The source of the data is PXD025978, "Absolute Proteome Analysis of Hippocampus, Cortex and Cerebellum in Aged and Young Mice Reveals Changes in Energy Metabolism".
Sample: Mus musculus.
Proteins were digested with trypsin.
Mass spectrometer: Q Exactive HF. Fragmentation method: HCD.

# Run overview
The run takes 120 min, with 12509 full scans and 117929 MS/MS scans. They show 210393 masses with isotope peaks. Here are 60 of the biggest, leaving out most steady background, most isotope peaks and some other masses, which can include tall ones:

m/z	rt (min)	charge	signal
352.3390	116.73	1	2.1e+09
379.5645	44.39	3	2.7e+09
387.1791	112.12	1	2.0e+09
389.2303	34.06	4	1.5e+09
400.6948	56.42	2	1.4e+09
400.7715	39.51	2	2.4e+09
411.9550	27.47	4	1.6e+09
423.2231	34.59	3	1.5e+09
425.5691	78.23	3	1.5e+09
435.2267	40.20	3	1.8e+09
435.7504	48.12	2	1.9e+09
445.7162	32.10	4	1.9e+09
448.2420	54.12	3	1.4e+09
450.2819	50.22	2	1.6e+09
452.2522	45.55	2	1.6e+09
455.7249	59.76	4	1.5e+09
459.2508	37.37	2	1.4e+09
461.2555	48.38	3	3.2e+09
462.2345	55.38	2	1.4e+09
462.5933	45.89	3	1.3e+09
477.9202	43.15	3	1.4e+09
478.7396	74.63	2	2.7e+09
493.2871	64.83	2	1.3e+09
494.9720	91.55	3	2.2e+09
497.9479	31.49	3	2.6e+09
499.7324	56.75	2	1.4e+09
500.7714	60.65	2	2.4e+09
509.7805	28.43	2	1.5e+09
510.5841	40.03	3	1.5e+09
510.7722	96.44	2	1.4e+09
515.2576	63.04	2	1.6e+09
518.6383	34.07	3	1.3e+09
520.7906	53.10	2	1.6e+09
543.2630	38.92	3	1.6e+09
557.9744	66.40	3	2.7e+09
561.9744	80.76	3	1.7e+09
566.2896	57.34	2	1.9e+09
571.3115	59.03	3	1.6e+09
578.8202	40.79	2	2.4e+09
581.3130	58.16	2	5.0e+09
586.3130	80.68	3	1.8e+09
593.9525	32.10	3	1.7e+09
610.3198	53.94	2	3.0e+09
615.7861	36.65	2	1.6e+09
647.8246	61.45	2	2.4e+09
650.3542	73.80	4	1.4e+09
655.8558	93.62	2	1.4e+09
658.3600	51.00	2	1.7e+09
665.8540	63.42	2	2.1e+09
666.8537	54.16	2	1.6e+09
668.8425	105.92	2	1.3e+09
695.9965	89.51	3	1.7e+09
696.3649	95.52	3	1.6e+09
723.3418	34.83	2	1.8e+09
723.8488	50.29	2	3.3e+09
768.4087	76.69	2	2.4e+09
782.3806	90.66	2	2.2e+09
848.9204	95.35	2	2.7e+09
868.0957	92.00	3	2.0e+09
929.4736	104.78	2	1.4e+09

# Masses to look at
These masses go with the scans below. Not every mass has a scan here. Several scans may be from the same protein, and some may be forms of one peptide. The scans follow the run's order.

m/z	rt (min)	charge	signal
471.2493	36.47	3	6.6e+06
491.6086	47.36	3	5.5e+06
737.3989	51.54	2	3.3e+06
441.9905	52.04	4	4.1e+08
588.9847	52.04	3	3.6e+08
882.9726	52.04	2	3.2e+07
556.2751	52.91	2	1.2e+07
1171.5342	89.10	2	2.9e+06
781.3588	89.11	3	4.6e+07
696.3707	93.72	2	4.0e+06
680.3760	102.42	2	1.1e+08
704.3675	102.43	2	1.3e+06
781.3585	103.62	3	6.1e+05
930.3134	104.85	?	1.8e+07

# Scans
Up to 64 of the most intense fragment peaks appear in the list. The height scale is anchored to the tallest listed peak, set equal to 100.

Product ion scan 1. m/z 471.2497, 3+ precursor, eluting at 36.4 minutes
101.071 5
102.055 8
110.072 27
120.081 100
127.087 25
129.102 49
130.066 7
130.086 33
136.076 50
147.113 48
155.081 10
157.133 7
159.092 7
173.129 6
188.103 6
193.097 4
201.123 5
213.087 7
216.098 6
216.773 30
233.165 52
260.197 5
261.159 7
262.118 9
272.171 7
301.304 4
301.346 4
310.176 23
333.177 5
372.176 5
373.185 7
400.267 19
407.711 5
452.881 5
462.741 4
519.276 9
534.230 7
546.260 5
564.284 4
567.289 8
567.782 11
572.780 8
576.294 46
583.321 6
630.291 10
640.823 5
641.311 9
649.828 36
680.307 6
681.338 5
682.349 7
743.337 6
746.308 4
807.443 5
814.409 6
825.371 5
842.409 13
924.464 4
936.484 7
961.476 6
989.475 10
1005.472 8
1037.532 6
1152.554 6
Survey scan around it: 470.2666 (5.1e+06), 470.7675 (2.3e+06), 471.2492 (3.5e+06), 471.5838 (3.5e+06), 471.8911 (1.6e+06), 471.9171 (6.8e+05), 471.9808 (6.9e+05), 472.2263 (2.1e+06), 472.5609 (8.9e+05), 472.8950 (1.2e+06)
Putative peptide: IFNTEQRNVYK [uncertain, 50%] or LFNTEQRNVYK [uncertain, 50%]
These differ only by I and L, which have the same mass.
From: Dynamin-1 (Dnm1, P39053) (or a close relative)
Fragment annotation (best match): 101.07 (imm. Q), 102.06 (imm. E), 120.08 (imm. F), 129.10 (y(1)-H2O), 130.09 (y(1)-NH3), 136.08 (imm. Y), 147.11 (y(1)), 188.10 (int(NT-CO)), 216.10 (int(NT)), 233.17 (a(2)), 261.16 (b(2)), 262.12 (int(FN)), 310.18 (y(2)), 519.28 (y(8)(2+)), 567.29 (y(9)-H2O(2+)), 567.78 (y(9)-NH3(2+)), 576.29 (y(9)(2+)), 640.82 (y(10)-H2O(2+)), 641.31 (y(10)-NH3(2+)), 649.83 (y(10)(2+)), 807.44 (y(6)), 936.48 (y(7)), 1037.53 (y(8))

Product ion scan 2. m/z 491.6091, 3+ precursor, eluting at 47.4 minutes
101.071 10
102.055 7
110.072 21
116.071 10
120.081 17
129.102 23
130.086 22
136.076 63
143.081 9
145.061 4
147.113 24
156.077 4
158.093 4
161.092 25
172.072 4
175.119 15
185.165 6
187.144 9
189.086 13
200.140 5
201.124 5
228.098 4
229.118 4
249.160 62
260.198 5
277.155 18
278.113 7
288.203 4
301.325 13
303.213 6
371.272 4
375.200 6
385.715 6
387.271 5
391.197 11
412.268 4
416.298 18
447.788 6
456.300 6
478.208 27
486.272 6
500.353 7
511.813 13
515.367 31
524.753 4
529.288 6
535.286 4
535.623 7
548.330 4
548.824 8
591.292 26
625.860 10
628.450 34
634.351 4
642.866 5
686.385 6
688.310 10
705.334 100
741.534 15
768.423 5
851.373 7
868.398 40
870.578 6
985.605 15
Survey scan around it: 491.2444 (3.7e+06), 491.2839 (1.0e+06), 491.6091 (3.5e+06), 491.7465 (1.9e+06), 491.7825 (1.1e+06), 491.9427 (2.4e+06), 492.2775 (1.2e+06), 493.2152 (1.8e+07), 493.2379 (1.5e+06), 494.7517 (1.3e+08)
Putative peptide: TSGNQDEILVIRK [secure, 99%]
From: Dynamin-1 (Dnm1, P39053)
Fragment annotation: 101.07 (imm. Q), 102.06 (imm. E), 129.10 (y(1)-H2O), 130.09 (y(1)-NH3), 147.11 (y(1)), 161.09 (a(2)), 189.09 (b(2)), 200.14 (y(3)-NH3(2+)), 228.10 (b(3)-H2O), 303.21 (y(2)), 371.27 (y(6)(2+)), 416.30 (y(3)), 515.37 (y(4)), 548.33 (y(9)-H2O(2+)), 548.82 (y(9)-NH3(2+)), 628.45 (y(5)), 634.35 (y(11)-NH3(2+)), 642.87 (y(11)(2+)), 686.39 (y(12)(2+)), 741.53 (y(6)), 870.58 (y(7)), 985.61 (y(8))
Apparently also in the isolation window: IYNLCAER (2+, m/z 491.25): 175.12 (y(1)), 277.16 (b(2)), 375.20 (y(3)), 391.20 (b(3)), 478.21 (y(4)), 591.29 (y(5)), 705.33 (y(6)), 868.40 (y(7))

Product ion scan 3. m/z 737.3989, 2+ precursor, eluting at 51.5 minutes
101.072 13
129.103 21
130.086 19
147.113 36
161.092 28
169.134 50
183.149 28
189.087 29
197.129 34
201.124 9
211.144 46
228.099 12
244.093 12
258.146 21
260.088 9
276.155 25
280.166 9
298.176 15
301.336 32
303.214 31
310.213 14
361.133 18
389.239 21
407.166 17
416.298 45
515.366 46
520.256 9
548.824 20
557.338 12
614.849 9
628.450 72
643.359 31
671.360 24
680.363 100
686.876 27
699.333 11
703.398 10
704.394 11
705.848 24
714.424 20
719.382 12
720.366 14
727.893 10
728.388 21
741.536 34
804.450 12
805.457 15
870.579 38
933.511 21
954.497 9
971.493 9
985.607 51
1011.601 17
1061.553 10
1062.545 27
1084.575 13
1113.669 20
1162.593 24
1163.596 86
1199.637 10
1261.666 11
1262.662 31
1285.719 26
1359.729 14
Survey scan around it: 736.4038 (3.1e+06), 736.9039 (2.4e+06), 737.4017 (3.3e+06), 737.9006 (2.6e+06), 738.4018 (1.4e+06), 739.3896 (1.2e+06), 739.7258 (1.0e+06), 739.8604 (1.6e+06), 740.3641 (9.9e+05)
Compared with scan 2, this peptide measures about 0.98 Da heavier. Recurring here: that scan's y(1), y(2), y(3), y(4), y(5), y(6), y(7) and y(8). Moved by the same mass, divided by the ion's charge: that scan's y(11)(2+) to 643.36, y(12)(2+) to 686.88.
Putative peptide: TSGN(deam)QDEILVIRK [secure, 99%]
From: Dynamin-1 (Dnm1, P39053)
Fragment annotation: 101.07 (imm. Q), 129.10 (y(1)-H2O), 130.09 (y(1)-NH3), 147.11 (y(1)), 161.09 (a(2)), 189.09 (b(2)), 228.10 (b(3)-H2O), 244.09 (int(N(deam)Q)), 260.09 (int(SGN(deam))), 303.21 (y(2)), 361.13 (b(4)), 416.30 (y(3)), 515.37 (y(4)), 548.82 (y(9)-NH3(2+)), 557.34 (y(9)(2+)), 614.85 (y(10)(2+)), 628.45 (y(5)), 643.36 (y(11)(2+)), 686.88 (y(12)(2+)), 728.39 (precursor-H2O(2+)), 741.54 (y(6)), 870.58 (y(7)), 985.61 (y(8)), 1113.67 (y(9)), 1285.72 (y(11))

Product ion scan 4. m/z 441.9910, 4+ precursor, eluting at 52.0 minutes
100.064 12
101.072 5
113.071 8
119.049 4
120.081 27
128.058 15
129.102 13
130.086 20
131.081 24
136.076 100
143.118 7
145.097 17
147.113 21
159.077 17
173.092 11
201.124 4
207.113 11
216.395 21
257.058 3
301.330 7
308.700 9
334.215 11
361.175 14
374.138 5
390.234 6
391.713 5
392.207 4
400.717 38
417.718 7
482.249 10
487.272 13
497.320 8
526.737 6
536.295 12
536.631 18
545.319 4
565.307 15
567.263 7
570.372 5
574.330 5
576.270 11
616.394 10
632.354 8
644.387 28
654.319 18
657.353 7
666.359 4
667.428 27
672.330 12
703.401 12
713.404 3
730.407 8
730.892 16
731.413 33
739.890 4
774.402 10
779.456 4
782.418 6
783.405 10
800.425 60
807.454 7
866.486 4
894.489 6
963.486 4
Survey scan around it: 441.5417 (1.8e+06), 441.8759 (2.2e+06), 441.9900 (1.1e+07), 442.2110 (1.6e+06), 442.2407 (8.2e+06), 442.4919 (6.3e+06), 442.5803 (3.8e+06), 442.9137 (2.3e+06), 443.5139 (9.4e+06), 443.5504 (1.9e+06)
Putative peptide: ASFLRAGVYPERVGDK [secure, 99%]
From: Dynamin-1 (Dnm1, P39053)
Fragment annotation: 120.08 (imm. F), 129.10 (y(1)-H2O), 130.09 (y(1)-NH3), 131.08 (a(2)), 136.08 (imm. Y), 147.11 (y(1)), 159.08 (b(2)), 391.71 (y(7)-H2O(2+)), 392.21 (y(7)-NH3(2+)), 400.72 (y(7)(2+)), 482.25 (y(8)(2+)), 487.27 (y(13)(3+)), 536.30 (y(14)(3+)), 536.63 (y(14)(3+) isotope), 565.31 (y(15)(3+)), 574.33 (y(5)), 654.32 (int(PERVGD)), 730.41 (y(13)(2+)), 782.42 (y(7)-H2O), 783.41 (y(7)-NH3), 800.43 (y(7)), 963.49 (y(8))

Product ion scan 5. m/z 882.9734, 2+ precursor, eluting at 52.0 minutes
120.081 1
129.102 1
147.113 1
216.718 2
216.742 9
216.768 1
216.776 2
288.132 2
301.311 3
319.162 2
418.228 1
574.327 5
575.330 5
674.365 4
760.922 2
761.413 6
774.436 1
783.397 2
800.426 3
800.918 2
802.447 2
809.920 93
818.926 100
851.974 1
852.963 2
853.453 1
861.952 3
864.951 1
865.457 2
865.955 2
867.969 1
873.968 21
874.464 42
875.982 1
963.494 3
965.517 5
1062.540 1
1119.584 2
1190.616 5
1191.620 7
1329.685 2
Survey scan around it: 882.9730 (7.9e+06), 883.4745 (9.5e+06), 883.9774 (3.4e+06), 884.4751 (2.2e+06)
The same neutral mass as scan 4, at another charge and at about the same time. Shared peaks include that scan's y(1), y(5), y(7) and y(8).
Putative peptide: ASFLRAGVYPERVGDK [secure, 99%]
From: Dynamin-1 (Dnm1, P39053)
Fragment annotation: 120.08 (imm. F), 129.10 (y(1)-H2O), 147.11 (y(1)), 288.13 (b(3)-H2O), 319.16 (y(3)), 418.23 (y(4)), 574.33 (y(5)), 575.33 (b(5)), 674.37 (b(12)(2+)), 783.40 (y(7)-NH3), 800.43 (y(7)), 800.92 (b(15)-H2O(2+)), 802.45 (b(8)), 809.92 (b(15)(2+)), 873.97 (precursor-H2O(2+)), 874.46 (precursor-NH3(2+)), 963.49 (y(8)), 965.52 (b(9)), 1062.54 (y(9)), 1119.58 (y(10)), 1190.62 (y(11)), 1191.62 (b(11)), 1329.69 (b(12)-H2O)

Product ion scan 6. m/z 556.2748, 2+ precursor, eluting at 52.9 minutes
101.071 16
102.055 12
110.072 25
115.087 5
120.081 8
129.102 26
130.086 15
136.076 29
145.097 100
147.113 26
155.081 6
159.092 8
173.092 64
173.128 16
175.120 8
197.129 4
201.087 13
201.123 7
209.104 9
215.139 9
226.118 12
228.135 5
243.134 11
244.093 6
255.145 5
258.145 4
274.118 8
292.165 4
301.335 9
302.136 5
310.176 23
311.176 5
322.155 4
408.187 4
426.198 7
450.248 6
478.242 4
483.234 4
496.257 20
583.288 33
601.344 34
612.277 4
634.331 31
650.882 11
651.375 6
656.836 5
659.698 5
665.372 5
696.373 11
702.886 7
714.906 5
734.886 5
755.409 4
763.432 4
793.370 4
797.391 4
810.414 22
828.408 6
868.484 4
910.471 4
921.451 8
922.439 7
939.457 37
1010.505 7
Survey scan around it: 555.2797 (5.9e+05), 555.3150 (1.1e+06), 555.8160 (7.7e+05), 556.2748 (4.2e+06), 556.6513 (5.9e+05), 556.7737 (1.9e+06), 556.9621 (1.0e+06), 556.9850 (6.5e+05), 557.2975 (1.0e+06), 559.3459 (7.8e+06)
Putative peptide: TAENLSWYK [secure, 99%]
From: Dynamin-1 (Dnm1, P39053)
Fragment annotation: 102.06 (imm. E), 129.10 (y(1)-H2O), 130.09 (y(1)-NH3), 136.08 (imm. Y), 145.10 (a(2)), 147.11 (y(1)), 155.08 (b(2)-H2O), 159.09 (imm. W), 173.09 (b(2)), 173.13 (int(LS-CO)), 201.09 (int(AE)), 201.12 (int(LS)), 228.14 (int(NL)), 244.09 (int(EN)), 274.12 (int(SW)), 292.17 (y(2)-H2O), 302.14 (b(3)), 310.18 (y(2)), 478.24 (y(3)-H2O), 496.26 (y(3)), 583.29 (y(4)), 696.37 (y(5)), 810.41 (y(6)), 921.45 (y(7)-H2O), 922.44 (y(7)-NH3), 939.46 (y(7))

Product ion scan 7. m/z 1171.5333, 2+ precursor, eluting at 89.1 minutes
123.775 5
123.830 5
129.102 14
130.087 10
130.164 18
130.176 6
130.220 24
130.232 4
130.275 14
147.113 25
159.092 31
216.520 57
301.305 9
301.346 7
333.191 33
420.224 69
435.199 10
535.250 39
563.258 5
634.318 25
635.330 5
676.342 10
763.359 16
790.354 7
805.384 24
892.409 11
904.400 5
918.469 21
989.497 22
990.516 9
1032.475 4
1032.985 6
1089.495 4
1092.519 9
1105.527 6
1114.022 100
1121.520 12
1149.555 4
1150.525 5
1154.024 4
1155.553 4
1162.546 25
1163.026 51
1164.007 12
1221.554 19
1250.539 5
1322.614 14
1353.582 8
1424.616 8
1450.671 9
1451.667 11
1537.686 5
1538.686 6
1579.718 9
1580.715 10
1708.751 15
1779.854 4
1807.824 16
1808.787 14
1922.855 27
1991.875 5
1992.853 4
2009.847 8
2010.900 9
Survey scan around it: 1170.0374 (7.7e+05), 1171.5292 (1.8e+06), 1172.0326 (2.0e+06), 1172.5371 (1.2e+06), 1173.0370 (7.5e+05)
Putative peptide: DYRQLELACETQEEVDSWK [secure, 99%]
From: Dynamin-1 (Dnm1, P39053)
Fragment annotation: 129.10 (y(1)-H2O), 130.09 (y(1)-NH3), 147.11 (y(1)), 159.09 (imm. W), 333.19 (y(2)), 420.22 (y(3)), 435.20 (b(3)), 535.25 (y(4)), 563.26 (b(4)), 634.32 (y(5)), 676.34 (b(5)), 763.36 (y(6)), 790.35 (b(13)(2+)), 805.38 (b(6)), 892.41 (y(7)), 904.40 (b(15)(2+)), 918.47 (b(7)), 989.50 (b(8)), 1032.48 (y(17)(2+)), 1032.99 (y(17)(2+) isotope), 1089.50 (b(18)-H2O(2+)), 1092.52 (b(9)), 1105.53 (y(18)-NH3(2+)), 1114.02 (y(18)(2+)), 1121.52 (y(9)), 1162.55 (precursor-H2O(2+)), 1163.03 (precursor-NH3(2+)), 1221.55 (b(10)), 1250.54 (y(10)), 1322.61 (b(11)), 1353.58 (y(11)), 1424.62 (y(12)), 1450.67 (b(12)), 1451.67 (b(12) isotope), 1537.69 (y(13)), 1538.69 (y(13) isotope), 1579.72 (b(13)), 1580.72 (b(13) isotope), 1708.75 (b(14)), 1807.82 (b(15)), 1922.86 (b(16)), 1991.88 (b(17)-H2O), 1992.85 (b(17)-NH3), 2009.85 (b(17))

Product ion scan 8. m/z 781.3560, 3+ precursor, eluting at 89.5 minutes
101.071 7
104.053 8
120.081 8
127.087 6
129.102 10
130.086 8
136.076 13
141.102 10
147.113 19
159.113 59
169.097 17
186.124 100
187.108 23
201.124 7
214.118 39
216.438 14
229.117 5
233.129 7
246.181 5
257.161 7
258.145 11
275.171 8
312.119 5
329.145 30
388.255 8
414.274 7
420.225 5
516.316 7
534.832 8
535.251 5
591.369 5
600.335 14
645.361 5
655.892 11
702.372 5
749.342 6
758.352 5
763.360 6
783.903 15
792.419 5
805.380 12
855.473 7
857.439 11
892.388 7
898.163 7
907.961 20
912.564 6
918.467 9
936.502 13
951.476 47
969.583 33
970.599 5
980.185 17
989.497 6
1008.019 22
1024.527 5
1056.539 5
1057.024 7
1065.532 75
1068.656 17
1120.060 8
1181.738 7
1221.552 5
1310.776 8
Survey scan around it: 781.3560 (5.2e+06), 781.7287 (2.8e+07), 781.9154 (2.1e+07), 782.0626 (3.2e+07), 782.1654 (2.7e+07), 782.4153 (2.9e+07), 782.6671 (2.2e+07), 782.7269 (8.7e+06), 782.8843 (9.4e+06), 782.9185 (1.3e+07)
The same neutral mass as scan 7, in a different charge state and at about the same time. Shared peaks include scan 7's b(6), b(7), b(8), b(10), y(1), y(3), y(4) and y(6).
Putative peptide: DYRQLELACETQEEVDSWK [probable, 90%]
From: Dynamin-1 (Dnm1, P39053)
Fragment annotation: 101.07 (imm. Q), 129.10 (y(1)-H2O), 130.09 (y(1)-NH3), 136.08 (imm. Y), 147.11 (y(1)), 420.23 (y(3)), 535.25 (y(4)), 763.36 (y(6)), 805.38 (b(6)), 918.47 (b(7)), 989.50 (b(8)), 1221.55 (b(10))

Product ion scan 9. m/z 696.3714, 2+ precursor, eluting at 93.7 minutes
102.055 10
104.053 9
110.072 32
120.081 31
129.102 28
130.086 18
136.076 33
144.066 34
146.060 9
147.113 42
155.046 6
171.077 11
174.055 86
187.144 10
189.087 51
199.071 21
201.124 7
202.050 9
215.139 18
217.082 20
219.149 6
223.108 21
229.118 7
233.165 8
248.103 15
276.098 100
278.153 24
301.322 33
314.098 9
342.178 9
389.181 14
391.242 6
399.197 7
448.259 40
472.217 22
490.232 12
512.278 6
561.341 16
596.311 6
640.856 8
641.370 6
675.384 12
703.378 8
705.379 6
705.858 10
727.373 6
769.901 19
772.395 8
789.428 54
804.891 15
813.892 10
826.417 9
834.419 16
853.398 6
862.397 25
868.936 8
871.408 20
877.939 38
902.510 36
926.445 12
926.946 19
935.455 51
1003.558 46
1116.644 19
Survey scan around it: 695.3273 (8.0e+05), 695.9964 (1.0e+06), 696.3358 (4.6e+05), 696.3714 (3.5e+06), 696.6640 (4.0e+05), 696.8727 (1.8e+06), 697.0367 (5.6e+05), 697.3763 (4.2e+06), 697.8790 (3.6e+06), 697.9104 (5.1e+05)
Putative peptide: GW(diox)LTINNIGIMK [probable, 90%]
From: Dynamin-1 (Dnm1, P39053)
Fragment annotation: 104.05 (imm. M), 129.10 (y(1)-H2O), 130.09 (y(1)-NH3), 147.11 (y(1)), 248.10 (a(2)), 276.10 (b(2)), 278.15 (y(2)), 342.18 (int(INN)), 389.18 (b(3)), 399.20 (int(NNIG)), 448.26 (y(4)), 472.22 (b(4)-H2O), 490.23 (b(4)), 561.34 (y(5)), 675.38 (y(6)), 772.40 (y(7)-NH3), 789.43 (y(7)), 902.51 (y(8)), 1003.56 (y(9)), 1116.64 (y(10))

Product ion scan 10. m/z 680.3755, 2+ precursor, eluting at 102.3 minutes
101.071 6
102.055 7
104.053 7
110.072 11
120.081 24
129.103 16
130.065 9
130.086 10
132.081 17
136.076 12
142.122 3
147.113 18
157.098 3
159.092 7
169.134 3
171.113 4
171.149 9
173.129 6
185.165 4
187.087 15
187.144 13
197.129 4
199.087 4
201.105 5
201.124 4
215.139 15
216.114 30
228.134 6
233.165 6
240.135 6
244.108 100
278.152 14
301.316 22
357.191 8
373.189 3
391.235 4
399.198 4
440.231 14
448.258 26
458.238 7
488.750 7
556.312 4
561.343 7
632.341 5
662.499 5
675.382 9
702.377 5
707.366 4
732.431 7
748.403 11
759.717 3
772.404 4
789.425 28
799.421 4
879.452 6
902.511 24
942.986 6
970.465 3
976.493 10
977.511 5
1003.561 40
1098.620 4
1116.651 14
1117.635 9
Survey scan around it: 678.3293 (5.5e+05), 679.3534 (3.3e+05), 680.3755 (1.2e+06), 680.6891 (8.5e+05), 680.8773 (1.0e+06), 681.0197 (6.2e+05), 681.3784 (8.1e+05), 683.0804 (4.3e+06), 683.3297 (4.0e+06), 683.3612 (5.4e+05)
Relative to scan 9, this peptide measures about 31.99 Da lighter. Shared peaks include that scan's y(2), y(4), y(5), y(6), y(7), y(8), y(9) and y(10). Moved by the same mass: scan 9's b(2) to 244.11, b(3) to 357.19, b(4) to 458.24.
Putative peptide: GWLTINNIGIMK [secure, 99%]
From: Dynamin-1 (Dnm1, P39053)
Fragment annotation: 104.05 (imm. M), 129.10 (y(1)-H2O), 130.09 (y(1)-NH3), 147.11 (y(1)), 159.09 (imm. W), 171.11 (int(IG)), 187.14 (int(LT-CO)), 197.13 (int(LT-H2O)), 215.14 (int(LT)), 216.11 (a(2)), 228.13 (int(IN)), 244.11 (b(2)), 278.15 (y(2)), 357.19 (b(3)), 391.24 (y(3)), 399.20 (int(NNIG)), 440.23 (b(4)-H2O), 448.26 (y(4)), 458.24 (b(4)), 561.34 (y(5)), 675.38 (y(6)), 772.40 (y(7)-NH3), 789.43 (y(7)), 799.42 (b(7)), 902.51 (y(8)), 1003.56 (y(9)), 1098.62 (y(10)-H2O), 1116.65 (y(10))

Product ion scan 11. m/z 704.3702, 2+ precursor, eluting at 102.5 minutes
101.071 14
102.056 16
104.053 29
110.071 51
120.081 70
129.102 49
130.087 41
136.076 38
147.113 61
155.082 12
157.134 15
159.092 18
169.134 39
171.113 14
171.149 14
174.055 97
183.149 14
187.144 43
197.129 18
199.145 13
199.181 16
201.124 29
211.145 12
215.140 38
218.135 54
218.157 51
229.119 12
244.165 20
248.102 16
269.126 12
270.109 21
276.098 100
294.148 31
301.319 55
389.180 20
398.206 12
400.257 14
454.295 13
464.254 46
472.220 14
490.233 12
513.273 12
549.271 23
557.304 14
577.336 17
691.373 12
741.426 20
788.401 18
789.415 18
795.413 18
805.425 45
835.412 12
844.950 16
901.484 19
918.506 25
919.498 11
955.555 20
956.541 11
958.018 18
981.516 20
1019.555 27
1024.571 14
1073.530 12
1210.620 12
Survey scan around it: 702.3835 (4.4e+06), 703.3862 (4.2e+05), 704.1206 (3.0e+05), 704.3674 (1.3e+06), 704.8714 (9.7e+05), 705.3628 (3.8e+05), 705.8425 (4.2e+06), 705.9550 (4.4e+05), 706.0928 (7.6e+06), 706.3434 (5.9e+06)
Compared with scan 9, this peptide measures about 16.00 Da heavier. The peaks in common include that scan's b(2), b(3), b(4) and y(1). Moved by the same mass: that scan's y(2) to 294.15, y(4) to 464.25, y(5) to 577.34, y(6) to 691.37, y(7) to 805.43.
Putative peptide: GW(diox)LTINNIGIM(ox)K [probable, 90%]
From: Dynamin-1 (Dnm1, P39053)
Fragment annotation: 104.05 (imm. M), 129.10 (y(1)-H2O), 130.09 (y(1)-NH3), 147.11 (y(1)), 159.09 (imm. W), 248.10 (a(2)), 276.10 (b(2)), 294.15 (y(2)), 389.18 (b(3)), 400.26 (y(4)-CH4SO), 464.25 (y(4)), 472.22 (b(4)-H2O), 490.23 (b(4)), 577.34 (y(5)), 691.37 (y(6)), 741.43 (y(7)-CH4SO), 788.40 (y(7)-NH3), 805.43 (y(7)), 901.48 (y(8)-NH3), 918.51 (y(8)), 955.56 (y(9)-CH4SO), 1019.56 (y(9))

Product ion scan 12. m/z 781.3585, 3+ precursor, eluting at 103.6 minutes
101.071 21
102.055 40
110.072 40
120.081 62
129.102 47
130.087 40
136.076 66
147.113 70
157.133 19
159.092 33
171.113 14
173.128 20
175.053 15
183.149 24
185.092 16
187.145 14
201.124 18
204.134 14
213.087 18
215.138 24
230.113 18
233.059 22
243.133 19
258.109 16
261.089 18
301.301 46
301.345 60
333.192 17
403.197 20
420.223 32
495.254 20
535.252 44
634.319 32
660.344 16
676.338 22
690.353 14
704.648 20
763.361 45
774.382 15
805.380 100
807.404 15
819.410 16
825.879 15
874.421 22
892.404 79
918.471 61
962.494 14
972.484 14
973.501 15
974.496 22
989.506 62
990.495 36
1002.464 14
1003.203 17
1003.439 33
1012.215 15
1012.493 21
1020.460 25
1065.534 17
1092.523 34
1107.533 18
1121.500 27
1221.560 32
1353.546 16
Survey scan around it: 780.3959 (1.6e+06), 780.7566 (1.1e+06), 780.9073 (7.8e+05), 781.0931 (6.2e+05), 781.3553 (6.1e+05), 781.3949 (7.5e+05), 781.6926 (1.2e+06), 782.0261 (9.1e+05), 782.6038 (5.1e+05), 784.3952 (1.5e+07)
The same neutral mass as scan 7, at another charge, but 15 min later. The peaks in common include scan 7's y(1), y(2), y(3), y(4), y(5), y(6), y(7) and y(9).
Putative peptide: DYRQLELACETQEEVDSWK [secure, 99%]
From: Dynamin-1 (Dnm1, P39053)
Fragment annotation: 101.07 (imm. Q), 102.06 (imm. E), 129.10 (y(1)-H2O), 130.09 (y(1)-NH3), 136.08 (imm. Y), 147.11 (y(1)), 159.09 (imm. W), 175.05 (int(AC)), 215.14 (int(LE-CO)), 230.11 (int(TQ)), 233.06 (int(CE)), 243.13 (int(LE)), 258.11 (int(QE)), 261.09 (b(2)-H2O), 333.19 (y(2)), 403.20 (b(6)(2+)), 420.22 (y(3)), 495.25 (b(8)(2+)), 535.25 (y(4)), 634.32 (y(5)), 676.34 (b(5)), 763.36 (y(6)), 805.38 (b(6)), 892.40 (y(7)), 918.47 (b(7)), 972.48 (b(8)-NH3), 989.51 (b(8)), 1002.46 (y(8)-H2O), 1003.44 (y(8)-NH3), 1020.46 (y(8)), 1092.52 (b(9)), 1121.50 (y(9)), 1221.56 (b(10)), 1353.55 (y(11))

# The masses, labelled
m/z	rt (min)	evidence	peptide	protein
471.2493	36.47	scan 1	IFNTEQRNVYK (I or L uncertain)	Dnm1 (or a close relative)
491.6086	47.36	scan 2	TSGNQDEILVIRK	Dnm1
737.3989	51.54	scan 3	TSGN(deam)QDEILVIRK	Dnm1
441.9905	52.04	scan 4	ASFLRAGVYPERVGDK	Dnm1
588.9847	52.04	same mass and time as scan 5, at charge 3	ASFLRAGVYPERVGDK	Dnm1
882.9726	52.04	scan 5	ASFLRAGVYPERVGDK	Dnm1
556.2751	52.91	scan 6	TAENLSWYK	Dnm1
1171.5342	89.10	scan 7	DYRQLELACETQEEVDSWK	Dnm1
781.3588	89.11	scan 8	DYRQLELACETQEEVDSWK	Dnm1
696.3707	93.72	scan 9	GW(diox)LTINNIGIMK	Dnm1
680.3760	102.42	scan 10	GWLTINNIGIMK	Dnm1
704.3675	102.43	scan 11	GW(diox)LTINNIGIM(ox)K	Dnm1
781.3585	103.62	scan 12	DYRQLELACETQEEVDSWK	Dnm1
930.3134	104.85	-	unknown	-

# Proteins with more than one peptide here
- Scans 1, 2, 3, 4, 5, 6, 7, 8, 9, 10, 11 and 12: 6 peptides of Dynamin-1 (Dnm1, P39053). These scans cover residues 511-535, 546-554 and 588-633 of its 867 residues. 1 of the peptides could also come from a close relative.